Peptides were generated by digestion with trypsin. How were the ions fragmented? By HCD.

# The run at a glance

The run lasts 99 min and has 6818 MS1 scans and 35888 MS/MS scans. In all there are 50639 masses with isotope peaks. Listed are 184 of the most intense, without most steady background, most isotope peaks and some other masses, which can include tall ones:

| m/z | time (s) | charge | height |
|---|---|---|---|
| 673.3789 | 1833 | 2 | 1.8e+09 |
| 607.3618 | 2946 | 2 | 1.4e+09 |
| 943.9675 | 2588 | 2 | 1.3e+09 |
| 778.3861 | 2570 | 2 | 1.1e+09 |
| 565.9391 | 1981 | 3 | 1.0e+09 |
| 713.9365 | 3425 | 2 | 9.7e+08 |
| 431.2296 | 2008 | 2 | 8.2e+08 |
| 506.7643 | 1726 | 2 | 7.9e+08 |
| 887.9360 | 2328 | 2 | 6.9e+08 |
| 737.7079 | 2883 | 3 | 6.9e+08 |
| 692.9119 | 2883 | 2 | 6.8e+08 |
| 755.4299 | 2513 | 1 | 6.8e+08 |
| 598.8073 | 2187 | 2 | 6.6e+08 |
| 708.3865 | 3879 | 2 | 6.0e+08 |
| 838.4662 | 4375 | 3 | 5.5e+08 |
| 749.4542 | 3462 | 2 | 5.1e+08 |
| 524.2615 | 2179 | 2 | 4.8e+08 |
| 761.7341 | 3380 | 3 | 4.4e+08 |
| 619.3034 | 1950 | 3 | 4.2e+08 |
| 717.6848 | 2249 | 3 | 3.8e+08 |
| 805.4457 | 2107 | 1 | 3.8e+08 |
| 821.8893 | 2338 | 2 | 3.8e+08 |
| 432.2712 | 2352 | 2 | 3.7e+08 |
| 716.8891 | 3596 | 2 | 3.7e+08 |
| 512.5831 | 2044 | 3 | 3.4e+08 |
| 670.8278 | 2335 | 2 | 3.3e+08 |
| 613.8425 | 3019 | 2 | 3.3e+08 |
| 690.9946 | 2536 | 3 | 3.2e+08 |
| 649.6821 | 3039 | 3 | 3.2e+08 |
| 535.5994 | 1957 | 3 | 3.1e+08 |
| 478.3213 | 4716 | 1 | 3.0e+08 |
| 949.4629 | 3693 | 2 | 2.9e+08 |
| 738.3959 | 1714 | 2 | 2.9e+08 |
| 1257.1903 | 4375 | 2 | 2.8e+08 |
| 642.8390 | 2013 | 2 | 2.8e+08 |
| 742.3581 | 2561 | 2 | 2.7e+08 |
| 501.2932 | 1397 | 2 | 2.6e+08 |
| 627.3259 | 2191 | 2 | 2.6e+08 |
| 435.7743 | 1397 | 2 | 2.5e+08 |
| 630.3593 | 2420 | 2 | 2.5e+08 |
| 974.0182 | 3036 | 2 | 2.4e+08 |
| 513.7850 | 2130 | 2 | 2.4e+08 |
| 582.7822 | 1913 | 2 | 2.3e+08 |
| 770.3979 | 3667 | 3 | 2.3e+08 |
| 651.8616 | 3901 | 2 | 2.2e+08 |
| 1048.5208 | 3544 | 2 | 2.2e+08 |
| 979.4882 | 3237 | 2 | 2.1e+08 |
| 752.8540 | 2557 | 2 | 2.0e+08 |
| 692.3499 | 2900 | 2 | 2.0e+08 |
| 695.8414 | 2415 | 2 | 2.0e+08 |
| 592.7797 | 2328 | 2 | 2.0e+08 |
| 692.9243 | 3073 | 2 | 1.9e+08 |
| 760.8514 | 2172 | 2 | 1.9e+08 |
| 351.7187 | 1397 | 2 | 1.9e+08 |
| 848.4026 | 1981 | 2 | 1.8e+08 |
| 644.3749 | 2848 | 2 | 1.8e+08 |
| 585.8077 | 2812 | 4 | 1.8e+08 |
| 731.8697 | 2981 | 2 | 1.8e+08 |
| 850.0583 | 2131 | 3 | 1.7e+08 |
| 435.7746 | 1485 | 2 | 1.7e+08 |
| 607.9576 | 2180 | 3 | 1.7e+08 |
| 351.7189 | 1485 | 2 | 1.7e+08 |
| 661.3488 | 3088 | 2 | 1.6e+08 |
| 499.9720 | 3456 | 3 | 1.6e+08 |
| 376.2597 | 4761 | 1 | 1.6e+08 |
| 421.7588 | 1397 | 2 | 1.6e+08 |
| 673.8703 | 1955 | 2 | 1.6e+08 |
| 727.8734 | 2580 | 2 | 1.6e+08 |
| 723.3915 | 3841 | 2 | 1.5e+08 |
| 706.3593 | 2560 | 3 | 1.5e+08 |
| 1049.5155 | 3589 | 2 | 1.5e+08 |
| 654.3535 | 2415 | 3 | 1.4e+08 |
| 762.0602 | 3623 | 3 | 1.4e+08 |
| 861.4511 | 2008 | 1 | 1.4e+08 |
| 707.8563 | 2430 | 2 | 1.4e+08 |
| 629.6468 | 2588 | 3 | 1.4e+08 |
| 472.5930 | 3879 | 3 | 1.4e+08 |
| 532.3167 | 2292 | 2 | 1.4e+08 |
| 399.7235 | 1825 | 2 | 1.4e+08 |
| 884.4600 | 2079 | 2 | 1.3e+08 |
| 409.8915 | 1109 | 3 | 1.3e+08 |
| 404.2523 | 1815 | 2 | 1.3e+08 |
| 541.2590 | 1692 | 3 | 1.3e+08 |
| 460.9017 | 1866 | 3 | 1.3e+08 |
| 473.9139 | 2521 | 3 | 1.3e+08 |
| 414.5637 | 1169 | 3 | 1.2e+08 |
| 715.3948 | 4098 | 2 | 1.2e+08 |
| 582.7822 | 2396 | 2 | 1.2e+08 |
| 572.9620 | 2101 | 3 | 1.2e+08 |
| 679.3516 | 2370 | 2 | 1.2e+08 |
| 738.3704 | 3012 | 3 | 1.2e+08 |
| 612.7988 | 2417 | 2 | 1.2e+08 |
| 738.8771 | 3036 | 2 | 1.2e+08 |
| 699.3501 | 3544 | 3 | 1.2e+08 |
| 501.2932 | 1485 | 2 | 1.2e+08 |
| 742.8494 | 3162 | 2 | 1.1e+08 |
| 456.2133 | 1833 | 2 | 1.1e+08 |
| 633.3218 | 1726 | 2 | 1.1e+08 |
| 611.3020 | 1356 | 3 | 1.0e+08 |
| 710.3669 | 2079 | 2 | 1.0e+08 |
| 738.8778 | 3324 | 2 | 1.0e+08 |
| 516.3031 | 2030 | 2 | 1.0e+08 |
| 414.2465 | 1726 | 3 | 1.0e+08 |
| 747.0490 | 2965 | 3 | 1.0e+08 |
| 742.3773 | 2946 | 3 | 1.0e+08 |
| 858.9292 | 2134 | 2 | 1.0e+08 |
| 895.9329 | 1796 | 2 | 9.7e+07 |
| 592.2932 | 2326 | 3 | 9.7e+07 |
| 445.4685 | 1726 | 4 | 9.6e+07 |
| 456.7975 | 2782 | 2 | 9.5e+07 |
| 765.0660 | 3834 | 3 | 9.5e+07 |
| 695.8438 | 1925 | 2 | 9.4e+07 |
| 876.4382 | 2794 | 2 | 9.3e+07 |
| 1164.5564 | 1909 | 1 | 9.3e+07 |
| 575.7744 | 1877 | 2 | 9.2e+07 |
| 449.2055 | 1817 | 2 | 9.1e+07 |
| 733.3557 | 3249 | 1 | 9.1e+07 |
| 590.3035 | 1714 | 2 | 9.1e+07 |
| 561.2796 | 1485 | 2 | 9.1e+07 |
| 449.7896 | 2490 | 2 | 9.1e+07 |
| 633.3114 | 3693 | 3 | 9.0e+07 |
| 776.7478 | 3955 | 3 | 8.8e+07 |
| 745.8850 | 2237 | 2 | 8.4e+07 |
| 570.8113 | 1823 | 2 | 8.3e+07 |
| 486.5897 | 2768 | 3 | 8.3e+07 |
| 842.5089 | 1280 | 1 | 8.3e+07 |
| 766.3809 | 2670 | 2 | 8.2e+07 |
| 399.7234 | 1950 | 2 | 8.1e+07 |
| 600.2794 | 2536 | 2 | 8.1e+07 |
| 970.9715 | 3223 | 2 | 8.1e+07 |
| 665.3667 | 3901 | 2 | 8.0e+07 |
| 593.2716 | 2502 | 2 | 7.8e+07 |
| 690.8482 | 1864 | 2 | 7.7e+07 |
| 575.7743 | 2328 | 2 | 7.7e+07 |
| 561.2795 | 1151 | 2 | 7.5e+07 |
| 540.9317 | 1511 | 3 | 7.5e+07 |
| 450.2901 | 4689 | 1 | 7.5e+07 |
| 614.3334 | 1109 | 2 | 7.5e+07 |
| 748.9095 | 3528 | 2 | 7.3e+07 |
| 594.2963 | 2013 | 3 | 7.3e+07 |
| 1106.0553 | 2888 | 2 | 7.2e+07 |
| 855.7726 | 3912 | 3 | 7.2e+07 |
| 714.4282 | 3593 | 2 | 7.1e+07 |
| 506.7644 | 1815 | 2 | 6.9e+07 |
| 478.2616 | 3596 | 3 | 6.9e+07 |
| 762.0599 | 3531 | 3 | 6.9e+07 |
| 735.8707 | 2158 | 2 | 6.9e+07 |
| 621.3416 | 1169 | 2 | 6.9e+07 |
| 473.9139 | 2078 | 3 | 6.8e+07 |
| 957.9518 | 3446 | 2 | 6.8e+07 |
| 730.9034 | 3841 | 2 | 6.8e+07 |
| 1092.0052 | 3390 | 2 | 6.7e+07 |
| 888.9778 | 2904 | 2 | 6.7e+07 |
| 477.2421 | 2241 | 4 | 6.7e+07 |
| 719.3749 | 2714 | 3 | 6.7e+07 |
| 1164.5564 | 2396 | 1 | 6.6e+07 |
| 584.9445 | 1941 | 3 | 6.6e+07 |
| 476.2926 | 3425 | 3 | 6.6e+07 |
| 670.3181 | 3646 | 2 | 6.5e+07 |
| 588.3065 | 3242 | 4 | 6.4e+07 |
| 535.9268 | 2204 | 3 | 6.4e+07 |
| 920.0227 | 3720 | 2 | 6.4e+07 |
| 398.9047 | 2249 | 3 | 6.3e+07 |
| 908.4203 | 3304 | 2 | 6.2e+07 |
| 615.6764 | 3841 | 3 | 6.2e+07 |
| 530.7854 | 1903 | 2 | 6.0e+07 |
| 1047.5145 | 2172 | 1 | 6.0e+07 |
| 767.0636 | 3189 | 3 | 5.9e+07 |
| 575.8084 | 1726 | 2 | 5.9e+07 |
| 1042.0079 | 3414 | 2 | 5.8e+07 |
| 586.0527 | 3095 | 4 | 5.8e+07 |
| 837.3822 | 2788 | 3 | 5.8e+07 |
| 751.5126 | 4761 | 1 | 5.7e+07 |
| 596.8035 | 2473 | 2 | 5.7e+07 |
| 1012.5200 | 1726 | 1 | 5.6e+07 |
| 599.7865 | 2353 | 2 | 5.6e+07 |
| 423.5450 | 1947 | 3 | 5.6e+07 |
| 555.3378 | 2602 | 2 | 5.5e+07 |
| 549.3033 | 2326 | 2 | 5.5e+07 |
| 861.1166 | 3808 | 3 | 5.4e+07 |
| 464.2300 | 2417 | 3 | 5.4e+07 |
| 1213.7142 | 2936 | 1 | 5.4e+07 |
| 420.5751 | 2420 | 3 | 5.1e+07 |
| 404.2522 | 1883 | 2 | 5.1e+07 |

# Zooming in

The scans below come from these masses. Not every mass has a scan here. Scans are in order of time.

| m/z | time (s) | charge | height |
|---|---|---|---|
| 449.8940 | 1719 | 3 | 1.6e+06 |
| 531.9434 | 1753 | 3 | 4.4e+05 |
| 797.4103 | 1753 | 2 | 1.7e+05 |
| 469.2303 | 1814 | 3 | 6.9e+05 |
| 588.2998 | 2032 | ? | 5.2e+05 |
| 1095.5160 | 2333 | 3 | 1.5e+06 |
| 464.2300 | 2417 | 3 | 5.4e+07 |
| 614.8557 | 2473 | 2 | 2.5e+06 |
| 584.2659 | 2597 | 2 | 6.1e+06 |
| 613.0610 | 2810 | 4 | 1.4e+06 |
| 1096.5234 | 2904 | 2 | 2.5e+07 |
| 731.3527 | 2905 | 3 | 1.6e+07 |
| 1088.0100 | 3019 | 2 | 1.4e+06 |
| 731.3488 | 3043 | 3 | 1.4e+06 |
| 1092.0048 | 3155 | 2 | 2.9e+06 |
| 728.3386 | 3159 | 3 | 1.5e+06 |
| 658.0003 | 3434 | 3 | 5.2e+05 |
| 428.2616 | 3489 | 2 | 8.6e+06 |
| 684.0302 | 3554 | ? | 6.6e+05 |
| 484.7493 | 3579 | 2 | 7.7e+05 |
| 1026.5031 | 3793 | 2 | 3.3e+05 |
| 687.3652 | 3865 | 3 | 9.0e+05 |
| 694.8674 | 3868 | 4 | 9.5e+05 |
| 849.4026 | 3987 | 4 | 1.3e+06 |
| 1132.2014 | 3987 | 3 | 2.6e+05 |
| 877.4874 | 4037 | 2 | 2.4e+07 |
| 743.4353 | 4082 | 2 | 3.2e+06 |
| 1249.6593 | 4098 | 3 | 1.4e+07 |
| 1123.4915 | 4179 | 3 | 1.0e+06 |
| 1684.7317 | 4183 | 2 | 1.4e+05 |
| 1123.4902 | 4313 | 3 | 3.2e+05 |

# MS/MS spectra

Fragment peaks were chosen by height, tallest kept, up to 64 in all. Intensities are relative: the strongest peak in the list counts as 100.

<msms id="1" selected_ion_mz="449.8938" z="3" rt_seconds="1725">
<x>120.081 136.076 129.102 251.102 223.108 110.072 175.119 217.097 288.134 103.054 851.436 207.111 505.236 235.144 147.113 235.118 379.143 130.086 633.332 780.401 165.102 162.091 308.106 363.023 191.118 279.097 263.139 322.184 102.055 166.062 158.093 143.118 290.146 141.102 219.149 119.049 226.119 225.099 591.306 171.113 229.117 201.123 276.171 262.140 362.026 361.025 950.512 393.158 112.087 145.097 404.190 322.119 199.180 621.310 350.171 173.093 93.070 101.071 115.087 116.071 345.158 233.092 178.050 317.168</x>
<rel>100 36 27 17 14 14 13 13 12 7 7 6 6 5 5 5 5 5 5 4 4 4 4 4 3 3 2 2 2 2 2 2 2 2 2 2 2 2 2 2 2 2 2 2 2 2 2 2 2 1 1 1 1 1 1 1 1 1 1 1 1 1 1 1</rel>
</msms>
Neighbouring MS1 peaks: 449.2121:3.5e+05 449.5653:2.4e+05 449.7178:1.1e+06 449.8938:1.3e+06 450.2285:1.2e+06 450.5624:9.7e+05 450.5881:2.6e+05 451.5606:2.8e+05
Explained peaks:
imm. R-NH3	112.087
imm. F	120.081
imm. Y	136.076
VA-CO internal	143.118
y(1)-NH3	158.093
VA internal	171.113
y(1)	175.119
a(2)	207.111
b(2)-H2O	217.097
SY-CO internal	223.108
SY-H2O internal	233.092
YV-CO internal	235.144
SY internal	251.102
YV internal	263.139
FK internal	276.171
y(2)	290.146
y(5)²⁺	317.168
SYV internal	350.171
y(3)	404.190
y(4)	505.236
y(5)	633.332
y(6)	780.401
y(7)	851.436
y(8)	950.512
Sequences that fit:
1. FSYVAFKTNDR | 99%

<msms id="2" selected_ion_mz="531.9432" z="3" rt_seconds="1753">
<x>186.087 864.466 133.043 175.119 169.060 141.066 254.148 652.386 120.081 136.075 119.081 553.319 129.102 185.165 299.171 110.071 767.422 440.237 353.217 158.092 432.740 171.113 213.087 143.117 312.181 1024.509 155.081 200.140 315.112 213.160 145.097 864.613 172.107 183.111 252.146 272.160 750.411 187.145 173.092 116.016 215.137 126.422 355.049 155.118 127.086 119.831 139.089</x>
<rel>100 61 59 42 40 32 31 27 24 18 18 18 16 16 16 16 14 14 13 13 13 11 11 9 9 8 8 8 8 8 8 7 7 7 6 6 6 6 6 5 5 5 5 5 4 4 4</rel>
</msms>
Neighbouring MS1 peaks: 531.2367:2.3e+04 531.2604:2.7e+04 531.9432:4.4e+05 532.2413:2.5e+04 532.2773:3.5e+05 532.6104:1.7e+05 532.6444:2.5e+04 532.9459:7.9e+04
Explained peaks:
imm. H	110.071
imm. C(cam)	133.043
VA-CO internal	143.117
AT-CO internal	145.097
AT-H2O internal	155.081
a(2)	158.092
b(2)-NH3	169.060
VA internal	171.113
AT internal	173.092
y(1)	175.119
LV-CO internal	185.165
b(2)	186.087
PD internal	213.087
LV internal	213.160
VAT-H2O internal	254.148
VAT internal	272.160
b(3)	299.171
y(2)	312.181
y(7)²⁺	432.740
y(3)	440.237
y(4)	553.319
y(5)	652.386
y(6)	767.422
y(7)	864.466
y(8)	1024.509
Sequences that fit:
1. ANLVATC(+57.02)PDVLQHR | 99%

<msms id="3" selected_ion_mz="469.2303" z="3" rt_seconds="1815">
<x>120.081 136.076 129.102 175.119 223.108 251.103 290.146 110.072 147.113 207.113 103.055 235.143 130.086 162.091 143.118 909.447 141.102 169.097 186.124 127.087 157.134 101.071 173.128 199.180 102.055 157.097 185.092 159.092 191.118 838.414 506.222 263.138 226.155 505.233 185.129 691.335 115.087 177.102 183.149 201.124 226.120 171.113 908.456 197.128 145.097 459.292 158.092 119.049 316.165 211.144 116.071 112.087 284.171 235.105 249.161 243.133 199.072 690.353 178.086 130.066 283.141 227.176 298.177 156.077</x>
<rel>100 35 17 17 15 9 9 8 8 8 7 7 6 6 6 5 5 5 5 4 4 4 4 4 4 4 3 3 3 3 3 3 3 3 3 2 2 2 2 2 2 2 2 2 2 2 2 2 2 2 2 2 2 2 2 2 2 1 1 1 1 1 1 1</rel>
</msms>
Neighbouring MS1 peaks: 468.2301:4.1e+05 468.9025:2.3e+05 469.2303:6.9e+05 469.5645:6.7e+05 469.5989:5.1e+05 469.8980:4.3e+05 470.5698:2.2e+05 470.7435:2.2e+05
Relative to scan 1, the neutral mass is about 58.01 Da heavier. Recurring here: scan 1's y(1), y(2) and y(4). Moved by the same mass: scan 1's y(5) to 691.335, y(6) to 838.414, y(7) to 909.447.
Explained peaks:
imm. R-NH3	112.087
imm. F	120.081
imm. Y	136.076
VA-CO internal	143.118
y(1)-NH3	158.092
VA internal	171.113
y(1)	175.119
a(2)	207.113
SY-CO internal	223.108
b(2)	235.105
YV-CO internal	235.143
SY internal	251.103
YV internal	263.138
y(2)	290.146
y(4)	505.233
y(5)	691.335
y(6)	838.414
y(7)	909.447
Sequences that fit:
1. FSYVAFK(+58.01)TNDR | 75%

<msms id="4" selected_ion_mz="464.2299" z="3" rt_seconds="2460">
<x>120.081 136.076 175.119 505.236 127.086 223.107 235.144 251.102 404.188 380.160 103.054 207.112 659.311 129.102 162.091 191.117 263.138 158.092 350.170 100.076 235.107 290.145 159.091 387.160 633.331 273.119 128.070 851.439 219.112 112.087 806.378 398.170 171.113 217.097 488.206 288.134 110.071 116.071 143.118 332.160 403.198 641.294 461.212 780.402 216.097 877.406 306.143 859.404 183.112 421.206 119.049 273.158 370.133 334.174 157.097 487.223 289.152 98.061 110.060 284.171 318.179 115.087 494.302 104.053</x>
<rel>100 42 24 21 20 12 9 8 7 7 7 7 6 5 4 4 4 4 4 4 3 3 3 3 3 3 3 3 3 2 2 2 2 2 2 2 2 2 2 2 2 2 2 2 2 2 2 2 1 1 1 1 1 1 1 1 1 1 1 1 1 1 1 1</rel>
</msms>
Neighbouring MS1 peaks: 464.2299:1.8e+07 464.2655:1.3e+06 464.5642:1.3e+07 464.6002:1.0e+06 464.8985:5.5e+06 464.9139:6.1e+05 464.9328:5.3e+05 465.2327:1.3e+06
Explained peaks: none made
Sequences that fit: no confident match

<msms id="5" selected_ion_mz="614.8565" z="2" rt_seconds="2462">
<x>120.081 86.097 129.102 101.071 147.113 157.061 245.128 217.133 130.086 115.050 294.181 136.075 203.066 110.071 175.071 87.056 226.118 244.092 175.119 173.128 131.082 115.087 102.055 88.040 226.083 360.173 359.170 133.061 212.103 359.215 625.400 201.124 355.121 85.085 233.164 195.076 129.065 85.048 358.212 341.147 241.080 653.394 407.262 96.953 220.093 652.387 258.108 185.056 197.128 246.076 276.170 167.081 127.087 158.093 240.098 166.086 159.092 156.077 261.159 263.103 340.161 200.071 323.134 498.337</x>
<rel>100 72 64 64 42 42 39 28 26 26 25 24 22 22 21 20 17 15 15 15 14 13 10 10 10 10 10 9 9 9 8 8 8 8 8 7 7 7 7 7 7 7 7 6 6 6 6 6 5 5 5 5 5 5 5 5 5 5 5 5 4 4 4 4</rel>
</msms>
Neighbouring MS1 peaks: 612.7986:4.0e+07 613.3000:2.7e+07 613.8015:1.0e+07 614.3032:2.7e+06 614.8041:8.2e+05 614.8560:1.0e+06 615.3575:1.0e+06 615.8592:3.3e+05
Explained peaks: none made
Sequences that fit: unknown

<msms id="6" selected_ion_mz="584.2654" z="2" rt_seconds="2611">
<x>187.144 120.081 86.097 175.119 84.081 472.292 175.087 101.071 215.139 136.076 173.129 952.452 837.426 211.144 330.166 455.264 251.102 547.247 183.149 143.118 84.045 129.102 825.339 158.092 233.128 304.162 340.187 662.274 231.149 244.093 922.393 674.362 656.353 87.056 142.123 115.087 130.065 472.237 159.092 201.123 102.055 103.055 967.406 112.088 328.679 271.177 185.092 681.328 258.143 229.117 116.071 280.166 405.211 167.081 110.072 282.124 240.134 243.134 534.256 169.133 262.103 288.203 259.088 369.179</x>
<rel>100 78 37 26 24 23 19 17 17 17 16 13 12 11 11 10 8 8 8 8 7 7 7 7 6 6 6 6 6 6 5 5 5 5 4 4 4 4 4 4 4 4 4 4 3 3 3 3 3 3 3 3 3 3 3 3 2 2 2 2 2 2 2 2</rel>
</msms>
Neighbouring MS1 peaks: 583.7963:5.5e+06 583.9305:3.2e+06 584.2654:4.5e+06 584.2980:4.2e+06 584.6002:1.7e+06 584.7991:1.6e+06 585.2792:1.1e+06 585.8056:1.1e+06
Explained peaks:
imm. E-H2O	84.045
imm. E	102.055
imm. R-NH3	112.088
imm. F	120.081
y(1)-NH3	158.092
y(1)	175.119
y(2)	304.162
y(5)	681.328
y(7)	837.426
y(8)	952.452
Sequences that fit:
1. TGGDGVTFEER | 95%

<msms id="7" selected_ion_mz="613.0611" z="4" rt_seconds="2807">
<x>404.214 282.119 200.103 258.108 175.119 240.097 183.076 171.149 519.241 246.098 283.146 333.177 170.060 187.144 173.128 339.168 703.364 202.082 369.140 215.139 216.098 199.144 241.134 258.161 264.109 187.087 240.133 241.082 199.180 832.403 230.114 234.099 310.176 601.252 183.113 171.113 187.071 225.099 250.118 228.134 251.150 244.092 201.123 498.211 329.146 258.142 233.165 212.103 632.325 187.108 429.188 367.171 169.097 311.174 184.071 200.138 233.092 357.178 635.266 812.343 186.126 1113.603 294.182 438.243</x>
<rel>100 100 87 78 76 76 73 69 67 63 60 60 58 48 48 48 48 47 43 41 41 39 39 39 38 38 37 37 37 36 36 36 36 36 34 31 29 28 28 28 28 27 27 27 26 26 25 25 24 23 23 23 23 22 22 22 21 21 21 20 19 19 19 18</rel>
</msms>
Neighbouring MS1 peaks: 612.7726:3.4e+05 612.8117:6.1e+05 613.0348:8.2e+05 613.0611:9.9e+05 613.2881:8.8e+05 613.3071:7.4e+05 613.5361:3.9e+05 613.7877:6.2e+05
Explained peaks:
b(2)-NH3	183.076
b(2)	200.103
AGT-H2O internal	212.103
VAG internal	228.134
AGT internal	230.114
AGE-H2O internal	240.097
DAG internal	244.092
AGE internal	258.108
y(2)-H2O	258.142
b(3)	329.146
y(3)	333.177
EQV-H2O internal	339.168
EQV internal	357.178
y(4)	404.214
y(5)	519.241
y(6)	632.325
y(7)	703.364
y(8)	832.403
Sequences that fit:
1. AQEQVVAGTMHHLTIEAIDAGEK isolated at M+1 | 90%

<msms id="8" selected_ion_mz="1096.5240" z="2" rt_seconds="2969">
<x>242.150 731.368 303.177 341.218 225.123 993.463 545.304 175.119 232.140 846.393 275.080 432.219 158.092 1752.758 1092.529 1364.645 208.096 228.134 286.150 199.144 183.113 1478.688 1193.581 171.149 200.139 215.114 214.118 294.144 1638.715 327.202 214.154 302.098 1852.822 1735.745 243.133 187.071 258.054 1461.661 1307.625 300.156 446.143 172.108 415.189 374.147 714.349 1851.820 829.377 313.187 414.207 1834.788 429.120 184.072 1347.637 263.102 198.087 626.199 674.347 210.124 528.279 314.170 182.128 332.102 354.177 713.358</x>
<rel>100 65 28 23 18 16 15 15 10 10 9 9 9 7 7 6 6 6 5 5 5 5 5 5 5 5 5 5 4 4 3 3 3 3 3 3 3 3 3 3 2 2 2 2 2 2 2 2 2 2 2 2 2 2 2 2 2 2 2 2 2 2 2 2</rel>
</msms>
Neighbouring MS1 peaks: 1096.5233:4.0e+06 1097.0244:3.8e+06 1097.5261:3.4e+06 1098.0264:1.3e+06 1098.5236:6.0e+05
Explained peaks:
y(1)-NH3	158.092
VV-CO internal	171.149
y(1)	175.119
GE internal	187.071
VV internal	199.144
QV-CO internal	200.139
VN internal	214.118
a(2)	214.154
y(2)-NH3	215.114
b(2)-NH3	225.123
QV internal	228.134
y(2)	232.140
b(2)	242.150
EL internal	243.133
FD internal	263.102
NC(+57.02) internal	275.080
y(3)-NH3	286.150
GEL internal	300.156
DGE internal	302.098
y(3)	303.177
VVN internal	313.187
LEA internal	314.170
QVV internal	327.202
C(+57.02)NG internal	332.102
b(3)	341.218
VNC(+57.02) internal	374.147
y(4)-H2O	414.207
y(4)-NH3	415.189
y(4)	432.219
NC(+57.02)NG internal	446.143
y(5)-NH3	528.279
y(5)	545.304
y(6)	674.347
y(7)-H2O	713.358
y(7)	731.368
y(8)	846.393
y(9)	993.463
y(10)	1092.529
y(11)	1193.581
y(12)	1307.625
y(13)	1364.645
y(14)	1478.688
y(15)	1638.715
y(16)-NH3	1735.745
y(16)	1752.758
y(17)-NH3	1834.788
y(17)	1851.820
y(17) M+1	1852.822
Sequences that fit:
1. LQVVNC(+57.02)NGNTVFDGELEAGR | 99%

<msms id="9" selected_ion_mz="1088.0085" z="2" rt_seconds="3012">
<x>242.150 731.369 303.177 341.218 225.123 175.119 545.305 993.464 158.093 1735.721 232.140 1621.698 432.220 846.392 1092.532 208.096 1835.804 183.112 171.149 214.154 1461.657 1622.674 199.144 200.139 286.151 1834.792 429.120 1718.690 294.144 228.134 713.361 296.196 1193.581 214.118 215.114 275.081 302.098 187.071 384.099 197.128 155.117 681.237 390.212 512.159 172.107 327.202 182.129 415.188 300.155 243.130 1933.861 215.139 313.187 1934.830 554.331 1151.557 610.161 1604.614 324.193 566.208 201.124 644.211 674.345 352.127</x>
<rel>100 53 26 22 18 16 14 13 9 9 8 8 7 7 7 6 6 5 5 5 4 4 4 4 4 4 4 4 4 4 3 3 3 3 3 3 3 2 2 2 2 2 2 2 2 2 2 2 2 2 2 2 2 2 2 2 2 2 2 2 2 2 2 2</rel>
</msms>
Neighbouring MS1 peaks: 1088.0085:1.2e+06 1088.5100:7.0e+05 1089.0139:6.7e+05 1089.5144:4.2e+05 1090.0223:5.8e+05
Explained peaks:
y(1)-NH3	158.093
VV-CO internal	171.149
y(1)	175.119
TV-H2O internal	183.112
GE internal	187.071
VV internal	199.144
QV-CO internal	200.139
TV internal	201.124
VN internal	214.118
a(2)	214.154
y(2)-NH3	215.114
b(2)-NH3	225.123
QV internal	228.134
y(2)	232.140
b(2)	242.150
NC(+57.02) internal	275.081
y(3)-NH3	286.151
GEL internal	300.155
DGE internal	302.098
y(3)	303.177
VVN internal	313.187
b(3)-NH3	324.193
QVV internal	327.202
b(3)	341.218
y(4)-NH3	415.188
NC(+57.02)N(-17.03)G internal	429.120
y(4)	432.220
y(5)	545.305
b(5)	554.331
y(6)	674.345
y(7)-H2O	713.361
y(7)	731.369
y(8)	846.392
y(9)	993.464
y(10)	1092.532
y(11)	1193.581
y(14)	1461.657
y(15)	1621.698
y(16)-NH3	1718.690
y(16)	1735.721
y(17)	1834.792
y(17) M+1	1835.804
y(18)	1933.861
Sequences that fit:
1. LQVVNC(+57.02)N(-17.03)GNTVFDGELEAGR | 35%
2. LQVVNC(+57.02)NGN(-17.03)TVFDGELEAGR | 35%
Positional isomers that this scan does not fully resolve.

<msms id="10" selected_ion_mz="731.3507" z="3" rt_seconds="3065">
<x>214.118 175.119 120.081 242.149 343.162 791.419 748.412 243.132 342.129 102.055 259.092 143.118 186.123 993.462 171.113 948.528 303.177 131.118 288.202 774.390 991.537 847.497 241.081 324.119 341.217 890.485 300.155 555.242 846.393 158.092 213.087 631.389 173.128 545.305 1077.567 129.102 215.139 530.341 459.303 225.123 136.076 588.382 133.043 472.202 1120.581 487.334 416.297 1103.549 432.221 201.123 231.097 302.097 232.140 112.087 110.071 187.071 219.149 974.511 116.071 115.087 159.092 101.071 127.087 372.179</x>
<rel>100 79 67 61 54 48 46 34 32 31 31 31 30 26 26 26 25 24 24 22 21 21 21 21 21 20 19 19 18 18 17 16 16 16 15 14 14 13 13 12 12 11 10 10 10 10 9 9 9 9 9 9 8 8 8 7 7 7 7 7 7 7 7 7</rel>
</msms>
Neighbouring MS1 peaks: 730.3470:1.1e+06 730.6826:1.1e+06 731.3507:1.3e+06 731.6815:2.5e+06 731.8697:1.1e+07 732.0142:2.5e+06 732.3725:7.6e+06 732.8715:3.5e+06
Same neutral mass as scan 8, in a different charge state, but 2 min later. The peaks in common include scan 8's b(3), y(1), y(2), y(3), y(4), y(5), y(8) and y(9).
Explained peaks:
imm. Q	101.071
imm. E	102.055
imm. R-NH3	112.087
imm. F	120.081
imm. C(cam)	133.043
y(1)-NH3	158.092
y(1)	175.119
b(2)-NH3	225.123
y(2)	232.140
b(2)	242.149
GEL internal	300.155
DGE internal	302.097
y(3)	303.177
b(3)	341.217
ELE internal	372.179
y(4)	432.221
y(5)	545.305
y(8)	846.393
y(9)	993.462
Sequences that fit:
1. LQVVNC(+57.02)NGNTVFDGELEAGR | 90%

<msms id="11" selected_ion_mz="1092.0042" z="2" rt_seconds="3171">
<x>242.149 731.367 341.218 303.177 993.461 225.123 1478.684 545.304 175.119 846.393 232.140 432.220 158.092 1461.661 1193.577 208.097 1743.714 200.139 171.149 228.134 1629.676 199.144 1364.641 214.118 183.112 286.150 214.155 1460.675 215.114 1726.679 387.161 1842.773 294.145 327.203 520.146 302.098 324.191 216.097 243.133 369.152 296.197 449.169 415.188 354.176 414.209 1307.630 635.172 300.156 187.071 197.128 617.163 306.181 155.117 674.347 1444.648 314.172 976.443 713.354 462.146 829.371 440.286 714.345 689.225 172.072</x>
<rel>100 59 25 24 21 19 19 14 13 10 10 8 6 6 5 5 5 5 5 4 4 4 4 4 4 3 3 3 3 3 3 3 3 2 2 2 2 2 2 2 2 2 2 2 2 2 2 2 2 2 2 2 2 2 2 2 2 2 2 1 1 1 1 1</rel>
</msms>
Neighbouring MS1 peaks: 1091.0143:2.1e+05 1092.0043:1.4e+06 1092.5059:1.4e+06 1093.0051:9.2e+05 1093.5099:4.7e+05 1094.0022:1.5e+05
Against scan 10, this peptide measures about 9.04 Da lighter. The peaks in common include that scan's b(3), y(1), y(2), y(3), y(4), y(5), y(8) and y(9).
Explained peaks:
y(1)-NH3	158.092
VV-CO internal	171.149
NG internal	172.072
y(1)	175.119
GE internal	187.071
VV internal	199.144
QV-CO internal	200.139
VN internal	214.118
a(2)	214.155
y(2)-NH3	215.114
NT internal	216.097
b(2)-NH3	225.123
QV internal	228.134
y(2)	232.140
b(2)	242.149
EL internal	243.133
y(3)-NH3	286.150
GEL internal	300.156
DGE internal	302.098
y(3)	303.177
LEA internal	314.172
b(3)-NH3	324.191
QVV internal	327.203
b(3)	341.218
NGNT internal	387.161
y(4)-H2O	414.209
y(4)	432.220
b(4)	440.286
FDGE internal	449.169
y(5)	545.304
y(6)	674.347
y(7)-H2O	713.354
y(7)-NH3	714.345
y(7)	731.367
y(8)-NH3	829.371
y(8)	846.393
y(9)-NH3	976.443
y(9)	993.461
y(11)	1193.577
y(12)	1307.630
y(13)	1364.641
y(14)-H2O	1460.675
y(14)-NH3	1461.661
y(14)	1478.684
y(15)	1629.676
y(16)-NH3	1726.679
y(16)	1743.714
y(17)	1842.773
Sequences that fit:
1. LQVVNC(+47.98)NGNTVFDGELEAGR | 90%

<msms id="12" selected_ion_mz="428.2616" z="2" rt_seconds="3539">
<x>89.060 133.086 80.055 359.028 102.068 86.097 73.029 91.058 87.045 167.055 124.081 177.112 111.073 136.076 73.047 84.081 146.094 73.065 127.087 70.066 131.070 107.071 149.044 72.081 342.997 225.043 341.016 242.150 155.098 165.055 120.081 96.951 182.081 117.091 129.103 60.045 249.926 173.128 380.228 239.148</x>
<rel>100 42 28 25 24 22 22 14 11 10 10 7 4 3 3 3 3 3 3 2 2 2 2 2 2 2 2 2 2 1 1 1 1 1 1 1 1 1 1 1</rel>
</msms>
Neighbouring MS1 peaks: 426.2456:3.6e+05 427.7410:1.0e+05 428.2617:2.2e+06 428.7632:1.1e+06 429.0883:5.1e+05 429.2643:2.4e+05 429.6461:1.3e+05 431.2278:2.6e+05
Explained peaks: none made
Sequences that fit: unidentified

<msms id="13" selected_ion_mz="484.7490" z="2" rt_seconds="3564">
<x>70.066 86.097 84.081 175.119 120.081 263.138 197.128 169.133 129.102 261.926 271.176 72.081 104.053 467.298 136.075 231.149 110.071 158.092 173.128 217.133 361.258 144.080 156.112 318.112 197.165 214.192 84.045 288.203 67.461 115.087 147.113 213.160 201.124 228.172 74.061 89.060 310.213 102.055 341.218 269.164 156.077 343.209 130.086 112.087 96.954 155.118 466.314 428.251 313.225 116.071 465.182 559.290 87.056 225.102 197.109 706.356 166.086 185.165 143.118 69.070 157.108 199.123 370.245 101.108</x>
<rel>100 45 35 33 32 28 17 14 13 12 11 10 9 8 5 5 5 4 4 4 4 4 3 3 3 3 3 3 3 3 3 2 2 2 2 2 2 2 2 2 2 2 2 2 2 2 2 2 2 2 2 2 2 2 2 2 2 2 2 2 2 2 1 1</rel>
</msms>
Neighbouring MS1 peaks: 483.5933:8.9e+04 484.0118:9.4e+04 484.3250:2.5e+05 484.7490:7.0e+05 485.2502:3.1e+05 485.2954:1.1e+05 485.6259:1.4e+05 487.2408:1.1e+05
Explained peaks:
imm. P	70.066
imm. K-NH3	84.081
imm. L/I	86.097
a(1)	101.108
imm. M	104.053
imm. F	120.081
y(1)	166.086
a(2)	214.192
y(2)	263.138
b(3)	313.225
ADM internal	318.112
b(4)	428.251
ADMF internal	465.182
b(5)	559.290
b(6)	706.356
Sequences that fit:
1. KIADMFPF | 55%

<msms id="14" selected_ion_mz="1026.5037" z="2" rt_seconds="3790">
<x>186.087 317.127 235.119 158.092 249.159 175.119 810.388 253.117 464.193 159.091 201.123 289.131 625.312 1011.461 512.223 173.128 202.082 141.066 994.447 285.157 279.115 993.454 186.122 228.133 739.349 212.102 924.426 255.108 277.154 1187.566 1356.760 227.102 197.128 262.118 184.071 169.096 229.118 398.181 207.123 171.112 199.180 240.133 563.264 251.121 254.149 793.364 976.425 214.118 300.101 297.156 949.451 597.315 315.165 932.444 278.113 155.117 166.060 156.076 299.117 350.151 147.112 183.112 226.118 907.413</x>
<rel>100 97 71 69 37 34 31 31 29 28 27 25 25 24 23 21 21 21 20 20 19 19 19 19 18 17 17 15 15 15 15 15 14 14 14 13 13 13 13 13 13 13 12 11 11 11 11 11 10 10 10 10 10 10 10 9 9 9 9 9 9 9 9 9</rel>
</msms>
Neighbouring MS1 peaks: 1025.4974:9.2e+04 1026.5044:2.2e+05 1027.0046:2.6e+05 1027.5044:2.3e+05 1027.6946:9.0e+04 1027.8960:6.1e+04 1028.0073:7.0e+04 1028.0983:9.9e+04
Explained peaks:
a(2)	158.092
b(2)	186.087
y(2)	253.117
a(3)	289.131
NSI-H2O internal	297.156
b(3)-H2O	299.117
b(3)-NH3	300.101
NSI internal	315.165
b(3)	317.127
AMF internal	350.151
PHY internal	398.181
b(4)	464.193
PHYN internal	512.223
b(5)	563.264
PHYNLN internal	739.349
b(10)	1187.566
Sequences that fit:
1. NAMFVPHYNLNANSIIYA | 35%
2. NAMFVPHYNLNANSILYA | 35%
I/L variants: identical fragment masses.

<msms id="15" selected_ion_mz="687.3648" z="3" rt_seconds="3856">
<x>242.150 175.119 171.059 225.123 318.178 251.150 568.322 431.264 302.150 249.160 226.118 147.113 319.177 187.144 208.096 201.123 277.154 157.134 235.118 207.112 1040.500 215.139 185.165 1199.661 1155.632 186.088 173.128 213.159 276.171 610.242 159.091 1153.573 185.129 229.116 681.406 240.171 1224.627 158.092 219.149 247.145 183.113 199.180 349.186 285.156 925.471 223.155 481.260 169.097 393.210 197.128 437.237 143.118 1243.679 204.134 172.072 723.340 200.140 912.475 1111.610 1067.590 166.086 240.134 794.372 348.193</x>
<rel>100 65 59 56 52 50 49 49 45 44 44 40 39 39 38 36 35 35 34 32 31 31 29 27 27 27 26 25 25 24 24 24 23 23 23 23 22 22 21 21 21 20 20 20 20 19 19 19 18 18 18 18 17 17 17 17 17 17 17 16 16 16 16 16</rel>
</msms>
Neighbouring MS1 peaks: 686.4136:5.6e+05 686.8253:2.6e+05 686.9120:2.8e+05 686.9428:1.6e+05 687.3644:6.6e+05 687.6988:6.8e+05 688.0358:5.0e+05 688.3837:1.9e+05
Explained peaks:
y(1)	147.113
b(2)-NH3	225.123
b(2)	242.150
LGN internal	285.156
y(3)	318.178
LYA internal	348.193
y(4)	431.264
y(5)	568.322
y(6)	681.406
y(8)	925.471
y(9)	1040.500
y(10)	1153.573
y(11)	1224.627
Sequences that fit:
1. LQFK(+43.01)LYALDDELHLGNK | 90%

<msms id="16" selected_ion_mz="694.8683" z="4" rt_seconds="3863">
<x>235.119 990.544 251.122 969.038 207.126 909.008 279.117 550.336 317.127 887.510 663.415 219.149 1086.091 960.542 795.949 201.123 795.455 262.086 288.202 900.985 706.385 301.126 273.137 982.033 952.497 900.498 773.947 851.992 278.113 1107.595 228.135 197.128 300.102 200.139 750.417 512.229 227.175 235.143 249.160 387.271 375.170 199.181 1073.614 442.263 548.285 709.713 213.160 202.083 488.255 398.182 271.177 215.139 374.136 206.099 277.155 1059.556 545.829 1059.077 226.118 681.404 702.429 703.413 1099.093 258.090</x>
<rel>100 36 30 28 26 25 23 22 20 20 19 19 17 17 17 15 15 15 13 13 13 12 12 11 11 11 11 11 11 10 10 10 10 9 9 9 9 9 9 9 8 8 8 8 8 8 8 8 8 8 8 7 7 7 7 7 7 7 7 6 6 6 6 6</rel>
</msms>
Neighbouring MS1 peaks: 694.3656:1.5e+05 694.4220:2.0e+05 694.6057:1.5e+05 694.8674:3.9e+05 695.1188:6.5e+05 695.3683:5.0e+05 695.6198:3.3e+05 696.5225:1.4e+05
Explained peaks:
b(3)-NH3	300.102
b(3)	317.127
PHY internal	398.182
PHYN internal	512.229
y(9)²⁺	545.829
y(18)³⁺	706.385
y(14)²⁺	795.455
y(14)²⁺ M+1	795.949
y(15)²⁺	851.992
y(16)-NH3²⁺	900.498
y(16)²⁺	909.008
y(8)-NH3	960.542
y(17)-NH3²⁺	982.033
y(17)²⁺	990.544
y(18)²⁺	1059.077
y(9)-NH3	1073.614
y(19)-NH3²⁺	1099.093
y(19)²⁺	1107.595
Sequences that fit:
1. NAMFVPHYNLNANSIIYALK(+43.01)GRAR | 20%
2. NAMFVPHYNLNANSILYALK(+43.01)GRAR | 20%
I/L variants: identical fragment masses.

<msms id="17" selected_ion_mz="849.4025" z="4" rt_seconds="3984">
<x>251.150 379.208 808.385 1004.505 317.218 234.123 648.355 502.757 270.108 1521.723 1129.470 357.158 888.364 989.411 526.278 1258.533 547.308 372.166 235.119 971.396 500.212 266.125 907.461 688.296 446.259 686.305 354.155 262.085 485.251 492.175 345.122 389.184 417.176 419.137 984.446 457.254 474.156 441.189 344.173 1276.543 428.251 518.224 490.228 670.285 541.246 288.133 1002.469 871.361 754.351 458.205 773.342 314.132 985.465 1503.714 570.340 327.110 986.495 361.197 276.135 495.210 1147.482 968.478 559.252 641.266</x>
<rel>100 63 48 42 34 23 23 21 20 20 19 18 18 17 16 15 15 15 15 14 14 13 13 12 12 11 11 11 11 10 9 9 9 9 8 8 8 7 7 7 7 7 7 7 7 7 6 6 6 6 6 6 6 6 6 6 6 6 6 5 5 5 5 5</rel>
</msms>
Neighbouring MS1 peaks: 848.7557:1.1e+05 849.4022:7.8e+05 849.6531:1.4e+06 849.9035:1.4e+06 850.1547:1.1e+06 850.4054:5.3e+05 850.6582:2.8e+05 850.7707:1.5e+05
Explained peaks:
HP internal	235.119
b(2)	251.150
C(+57.02)T internal	262.085
HQ internal	266.125
PGD internal	270.108
QF internal	276.135
TW internal	288.133
y(3)	317.218
FSH-H2O internal	354.155
PVC(+57.02) internal	357.158
b(3)-H2O	361.197
FSH internal	372.166
b(3)	379.208
TWT internal	389.184
PGDF internal	417.176
y(4)-H2O	428.251
y(4)	446.259
TPVC(+57.02) internal	458.205
LFSH internal	485.251
C(+57.02)TTE internal	492.175
b(8)²⁺	495.210
y(9)²⁺	502.757
PGDFT internal	518.224
b(4)	526.278
y(5)	547.308
PVC(+57.02)TT internal	559.252
y(6)	648.355
b(5)	686.305
PVC(+57.02)TTE internal	688.296
b(6)	773.342
y(7)	808.385
b(7)	888.364
y(8)	907.461
b(8)-H2O	971.396
y(9)-H2O	986.495
b(8)	989.411
y(9)	1004.505
b(10)-H2O	1258.533
b(10)	1276.543
y(14)-H2O	1503.714
y(14)	1521.723
Sequences that fit:
1. LHQFC(+57.02)SDTWTILFSHPGDFTPVC(+57.02)TTELGK | 99%

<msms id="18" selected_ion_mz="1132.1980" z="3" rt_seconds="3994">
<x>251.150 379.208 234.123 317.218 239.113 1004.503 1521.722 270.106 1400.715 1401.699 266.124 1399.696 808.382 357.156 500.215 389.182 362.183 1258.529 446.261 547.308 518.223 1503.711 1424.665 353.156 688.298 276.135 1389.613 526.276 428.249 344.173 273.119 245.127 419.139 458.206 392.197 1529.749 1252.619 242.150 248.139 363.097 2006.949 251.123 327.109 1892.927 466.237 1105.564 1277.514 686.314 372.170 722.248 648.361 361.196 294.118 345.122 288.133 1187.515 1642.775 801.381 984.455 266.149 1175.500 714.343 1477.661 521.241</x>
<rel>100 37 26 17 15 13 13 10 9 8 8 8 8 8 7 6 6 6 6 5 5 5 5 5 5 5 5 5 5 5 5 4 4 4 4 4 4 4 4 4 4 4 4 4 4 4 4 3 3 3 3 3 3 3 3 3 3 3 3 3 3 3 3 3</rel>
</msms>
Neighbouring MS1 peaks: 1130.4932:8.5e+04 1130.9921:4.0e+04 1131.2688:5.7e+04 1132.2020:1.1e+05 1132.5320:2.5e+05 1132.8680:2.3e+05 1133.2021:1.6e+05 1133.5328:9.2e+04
Same neutral mass as scan 17, at another charge and at about the same time. The peaks in common include that scan's b(5), y(3), y(4), y(5), y(6), y(7), y(9) and y(14).
Explained peaks:
QF-CO internal	248.139
b(2)	251.150
HQ internal	266.124
PGD internal	270.106
QF internal	276.135
TW internal	288.133
y(3)	317.218
PVC(+57.02) internal	357.156
b(3)-H2O	361.196
b(3)-NH3	362.183
C(+57.02)SD internal	363.097
b(3)	379.208
TWT internal	389.182
y(4)-H2O	428.249
y(4)	446.261
TPVC(+57.02) internal	458.206
PGDFT internal	518.223
b(4)	526.276
y(5)	547.308
y(6)	648.361
b(5)	686.314
PVC(+57.02)TTE internal	688.298
y(7)	808.382
y(9)	1004.503
y(10)	1105.564
b(9)	1175.500
b(20)-NH3²⁺	1187.515
y(11)	1252.619
b(10)-H2O	1258.529
b(11)	1389.613
y(13)	1424.665
y(14)-H2O	1503.711
y(14)	1521.722
Sequences that fit:
1. LHQFC(+57.02)SDTWTILFSHPGDFTPVC(+57.02)TTELGK | 99%

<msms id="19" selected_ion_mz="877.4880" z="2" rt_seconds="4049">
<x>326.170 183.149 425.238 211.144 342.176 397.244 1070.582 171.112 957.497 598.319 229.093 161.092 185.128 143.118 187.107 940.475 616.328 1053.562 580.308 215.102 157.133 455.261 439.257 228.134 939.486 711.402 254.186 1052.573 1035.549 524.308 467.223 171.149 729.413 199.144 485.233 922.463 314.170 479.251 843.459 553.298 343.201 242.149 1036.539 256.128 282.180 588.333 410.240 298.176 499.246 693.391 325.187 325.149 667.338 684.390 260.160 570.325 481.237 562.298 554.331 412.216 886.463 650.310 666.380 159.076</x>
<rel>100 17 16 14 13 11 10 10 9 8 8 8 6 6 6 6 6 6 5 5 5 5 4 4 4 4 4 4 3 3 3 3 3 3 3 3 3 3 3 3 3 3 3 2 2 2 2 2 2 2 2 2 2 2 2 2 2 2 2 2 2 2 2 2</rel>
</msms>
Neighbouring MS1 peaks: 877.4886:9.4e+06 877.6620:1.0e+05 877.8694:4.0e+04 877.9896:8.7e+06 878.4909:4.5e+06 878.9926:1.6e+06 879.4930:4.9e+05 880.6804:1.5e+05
Explained peaks:
a(2)	157.133
y(2)	161.092
b(2)	185.128
b(3)	242.149
y(3)	260.160
DVV internal	314.170
b(4)-H2O	325.187
PLD internal	326.170
INN internal	342.176
b(4)	343.201
b(5)-H2O	412.216
PLDV internal	425.238
LPLD internal	439.257
INNL internal	455.261
b(6)-H2O	499.246
PLDVV internal	524.308
a(7)	588.333
b(7)-H2O	598.319
b(7)	616.328
y(7)-H2O	666.380
y(7)	684.390
b(8)-H2O	711.402
b(8)	729.413
b(9)	843.459
b(10)-H2O	939.486
b(10)-NH3	940.475
b(10)	957.497
b(11)-H2O	1052.573
b(11)-NH3	1053.562
b(11)	1070.582
Sequences that fit:
1. LAGTSSVINNLPLDVVAA | 99%

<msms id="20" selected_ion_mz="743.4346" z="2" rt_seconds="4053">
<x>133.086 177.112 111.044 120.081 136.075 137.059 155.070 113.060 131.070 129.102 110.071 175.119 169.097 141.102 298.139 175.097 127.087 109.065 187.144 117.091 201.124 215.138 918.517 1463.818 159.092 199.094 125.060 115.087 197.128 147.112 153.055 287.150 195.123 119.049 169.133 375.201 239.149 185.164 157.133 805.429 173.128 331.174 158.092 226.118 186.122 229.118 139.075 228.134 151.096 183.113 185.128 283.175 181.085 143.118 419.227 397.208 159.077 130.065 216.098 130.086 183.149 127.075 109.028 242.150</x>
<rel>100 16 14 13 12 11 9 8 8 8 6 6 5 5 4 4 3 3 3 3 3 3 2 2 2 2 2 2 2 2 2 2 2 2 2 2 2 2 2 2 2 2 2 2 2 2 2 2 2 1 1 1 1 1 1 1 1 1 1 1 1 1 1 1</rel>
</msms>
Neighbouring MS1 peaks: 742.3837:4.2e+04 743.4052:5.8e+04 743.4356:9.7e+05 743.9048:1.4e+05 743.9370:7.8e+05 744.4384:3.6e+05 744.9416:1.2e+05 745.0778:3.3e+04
Explained peaks: none made
Sequences that fit: unassigned

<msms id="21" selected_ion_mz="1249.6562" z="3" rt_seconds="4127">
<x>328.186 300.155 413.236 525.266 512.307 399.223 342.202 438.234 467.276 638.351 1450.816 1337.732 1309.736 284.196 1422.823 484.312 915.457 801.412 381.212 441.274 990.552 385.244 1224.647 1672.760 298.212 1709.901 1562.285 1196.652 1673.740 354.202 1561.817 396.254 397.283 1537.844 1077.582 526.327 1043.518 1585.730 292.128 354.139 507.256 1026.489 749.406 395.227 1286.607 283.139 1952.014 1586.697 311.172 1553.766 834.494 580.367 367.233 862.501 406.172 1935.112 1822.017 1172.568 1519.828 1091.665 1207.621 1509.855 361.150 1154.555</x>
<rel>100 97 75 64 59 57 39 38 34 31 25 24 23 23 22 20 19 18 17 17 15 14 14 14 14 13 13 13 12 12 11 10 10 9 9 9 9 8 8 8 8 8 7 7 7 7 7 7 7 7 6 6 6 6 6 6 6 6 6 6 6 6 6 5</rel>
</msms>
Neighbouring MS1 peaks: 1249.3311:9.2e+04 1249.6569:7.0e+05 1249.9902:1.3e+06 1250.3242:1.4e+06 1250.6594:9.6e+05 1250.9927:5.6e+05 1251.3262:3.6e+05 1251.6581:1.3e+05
Explained peaks:
PGQ internal	283.139
SGF internal	292.128
LAI internal	298.212
DLA internal	300.155
y(6)-NH3²⁺	311.172
b(3)	328.186
LDL internal	342.202
y(3)	381.212
QNY internal	406.172
y(4)	438.234
b(4)	441.274
PVNR internal	467.276
a(5)	484.312
y(5)-H2O	507.256
b(5)	512.307
y(5)	525.266
y(6)	638.351
y(7)	801.412
y(8)	915.457
y(9)-NH3	1026.489
y(9)	1043.518
b(10)	1091.665
y(10)-H2O	1154.555
y(10)	1172.568
y(11)	1286.607
y(28)²⁺	1561.817
y(14)	1585.730
y(15)	1672.760
Sequences that fit:
1. VLDLAIPVNRPGQLQSFLLSGNQNQ(+0.98)QNYLSGFSK | 55%
2. VLDLAIPVNRPGQLQSFLLSGNQN(+0.98)QQNYLSGFSK | 25%
Positional isomers that this scan does not fully resolve.

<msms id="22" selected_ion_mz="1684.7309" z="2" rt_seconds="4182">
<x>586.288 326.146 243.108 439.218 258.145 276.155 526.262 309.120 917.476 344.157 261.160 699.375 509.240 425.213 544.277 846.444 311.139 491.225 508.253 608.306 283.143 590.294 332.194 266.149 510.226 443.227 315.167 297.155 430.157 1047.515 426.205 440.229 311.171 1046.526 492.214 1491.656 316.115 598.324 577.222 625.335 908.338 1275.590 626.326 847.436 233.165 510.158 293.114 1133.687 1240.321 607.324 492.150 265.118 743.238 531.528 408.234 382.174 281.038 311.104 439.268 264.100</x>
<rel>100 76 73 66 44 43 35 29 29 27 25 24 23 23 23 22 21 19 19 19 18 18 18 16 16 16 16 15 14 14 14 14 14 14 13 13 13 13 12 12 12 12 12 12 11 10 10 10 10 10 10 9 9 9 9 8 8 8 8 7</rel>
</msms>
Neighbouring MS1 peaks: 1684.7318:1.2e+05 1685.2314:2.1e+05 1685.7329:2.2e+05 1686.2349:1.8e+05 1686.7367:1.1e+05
Explained peaks:
FI-CO internal	233.165
NQ internal	243.108
y(2)-H2O	258.145
FI internal	261.160
YE-CO internal	265.118
y(2)	276.155
FY-CO internal	283.143
YE internal	293.114
b(3)-H2O	297.155
FY internal	311.139
b(3)	315.167
DEA internal	316.115
NQT-H2O internal	326.146
NQT internal	344.157
b(4)-H2O	425.213
b(4)-NH3	426.205
NDEA internal	430.157
y(3)	439.218
b(4)	443.227
b(5)-H2O	526.262
b(5)	544.277
y(4)	586.288
b(6)-H2O	625.335
b(6)-NH3	626.326
y(5)	699.375
y(6)	846.444
b(8)	847.436
y(7)	917.476
y(8)	1046.526
y(10)	1275.590
y(12)	1491.656
Sequences that fit:
1. SLNQTVFGSYGVDC(+57.02)SFDTDNDEAFIFYEK | 90%

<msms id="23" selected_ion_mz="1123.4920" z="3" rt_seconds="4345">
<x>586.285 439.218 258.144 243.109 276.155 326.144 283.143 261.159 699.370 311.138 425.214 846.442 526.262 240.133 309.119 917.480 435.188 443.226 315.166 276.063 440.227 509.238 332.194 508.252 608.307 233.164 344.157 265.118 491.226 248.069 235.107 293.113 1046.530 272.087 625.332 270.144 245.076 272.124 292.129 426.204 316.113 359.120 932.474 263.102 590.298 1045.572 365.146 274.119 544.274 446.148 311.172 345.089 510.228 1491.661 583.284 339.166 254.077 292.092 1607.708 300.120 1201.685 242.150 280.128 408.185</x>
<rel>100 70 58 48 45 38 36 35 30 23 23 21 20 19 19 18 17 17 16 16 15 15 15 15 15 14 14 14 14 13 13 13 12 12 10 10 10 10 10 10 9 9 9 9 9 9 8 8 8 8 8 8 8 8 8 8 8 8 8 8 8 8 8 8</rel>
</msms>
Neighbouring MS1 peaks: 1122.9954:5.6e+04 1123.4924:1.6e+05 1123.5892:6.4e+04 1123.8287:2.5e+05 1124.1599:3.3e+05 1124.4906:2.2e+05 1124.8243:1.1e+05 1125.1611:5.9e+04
The same neutral mass as scan 22, in a different charge state, but 3 min later. Recurring here: scan 22's y(2), y(3), y(4), y(5), y(6), y(7), y(8) and y(12).
Explained peaks:
FI-CO internal	233.164
SF internal	235.107
NQ internal	243.109
DE internal	245.076
C(+57.02)S internal	248.069
y(2)-H2O	258.144
FI internal	261.159
FD internal	263.102
YE-CO internal	265.118
GVD internal	272.124
FGS-H2O internal	274.119
DC(+57.02) internal	276.063
y(2)	276.155
FY-CO internal	283.143
FGS internal	292.129
YE internal	293.113
FY internal	311.138
b(3)	315.166
DEA internal	316.113
NQT-H2O internal	326.144
AFI internal	332.194
NQT internal	344.157
NDE internal	359.120
GSYG internal	365.146
b(4)-H2O	425.214
YGVD internal	435.188
y(3)	439.218
b(4)	443.226
DTDN internal	446.148
b(5)-H2O	526.262
b(5)	544.274
y(4)	586.285
b(6)-H2O	625.332
y(5)	699.370
y(6)	846.442
y(7)	917.480
y(8)	1046.530
y(12)	1491.661
Sequences that fit:
1. SLNQTVFGSYGVDC(+57.02)SFDTDNDEAFIFYEK | 90%

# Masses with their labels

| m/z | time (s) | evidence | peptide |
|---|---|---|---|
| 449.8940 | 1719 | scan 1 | FSYVAFKTNDR |
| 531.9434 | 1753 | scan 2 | ANLVATC(+57.02)PDVLQHR |
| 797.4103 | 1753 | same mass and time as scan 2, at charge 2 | ANLVATC(+57.02)PDVLQHR |
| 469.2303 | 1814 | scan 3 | FSYVAFK(+58.01)TNDR (uncertain) |
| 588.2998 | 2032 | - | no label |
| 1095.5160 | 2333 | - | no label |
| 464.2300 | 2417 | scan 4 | no label |
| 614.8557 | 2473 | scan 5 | no label |
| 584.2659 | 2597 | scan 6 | TGGDGVTFEER |
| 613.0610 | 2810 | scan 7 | AQEQVVAGTMHHLTIEAIDAGEK isolated at M+1 |
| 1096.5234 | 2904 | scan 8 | LQVVNC(+57.02)NGNTVFDGELEAGR |
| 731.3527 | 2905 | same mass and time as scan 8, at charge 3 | LQVVNC(+57.02)NGNTVFDGELEAGR |
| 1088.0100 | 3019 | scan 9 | LQVVNC(+57.02)N(-17.03)GNTVFDGELEAGR (only a guess) |
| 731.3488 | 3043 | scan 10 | LQVVNC(+57.02)NGNTVFDGELEAGR |
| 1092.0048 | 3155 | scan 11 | LQVVNC(+47.98)NGNTVFDGELEAGR |
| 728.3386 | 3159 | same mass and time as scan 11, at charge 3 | LQVVNC(+47.98)NGNTVFDGELEAGR |
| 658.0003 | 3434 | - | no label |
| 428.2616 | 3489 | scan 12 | likely an ethoxylated polymer, one of a series with steps of C2H4O |
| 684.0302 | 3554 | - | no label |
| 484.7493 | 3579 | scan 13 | KIADMFPF (uncertain) |
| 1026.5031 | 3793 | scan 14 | NAMFVPHYNLNANSIIYA (only a guess) |
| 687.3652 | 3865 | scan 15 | LQFK(+43.01)LYALDDELHLGNK |
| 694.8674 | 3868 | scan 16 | NAMFVPHYNLNANSIIYALK(+43.01)GRAR (only a guess) |
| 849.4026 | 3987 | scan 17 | LHQFC(+57.02)SDTWTILFSHPGDFTPVC(+57.02)TTELGK |
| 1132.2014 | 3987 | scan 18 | LHQFC(+57.02)SDTWTILFSHPGDFTPVC(+57.02)TTELGK |
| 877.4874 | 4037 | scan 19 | LAGTSSVINNLPLDVVAA |
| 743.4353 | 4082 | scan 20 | no label |
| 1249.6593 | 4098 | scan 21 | VLDLAIPVNRPGQLQSFLLSGNQNQ(+0.98)QNYLSGFSK (site uncertain) |
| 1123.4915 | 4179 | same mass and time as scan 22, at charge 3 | SLNQTVFGSYGVDC(+57.02)SFDTDNDEAFIFYEK |
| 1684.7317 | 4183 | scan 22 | SLNQTVFGSYGVDC(+57.02)SFDTDNDEAFIFYEK |
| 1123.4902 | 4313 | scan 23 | SLNQTVFGSYGVDC(+57.02)SFDTDNDEAFIFYEK |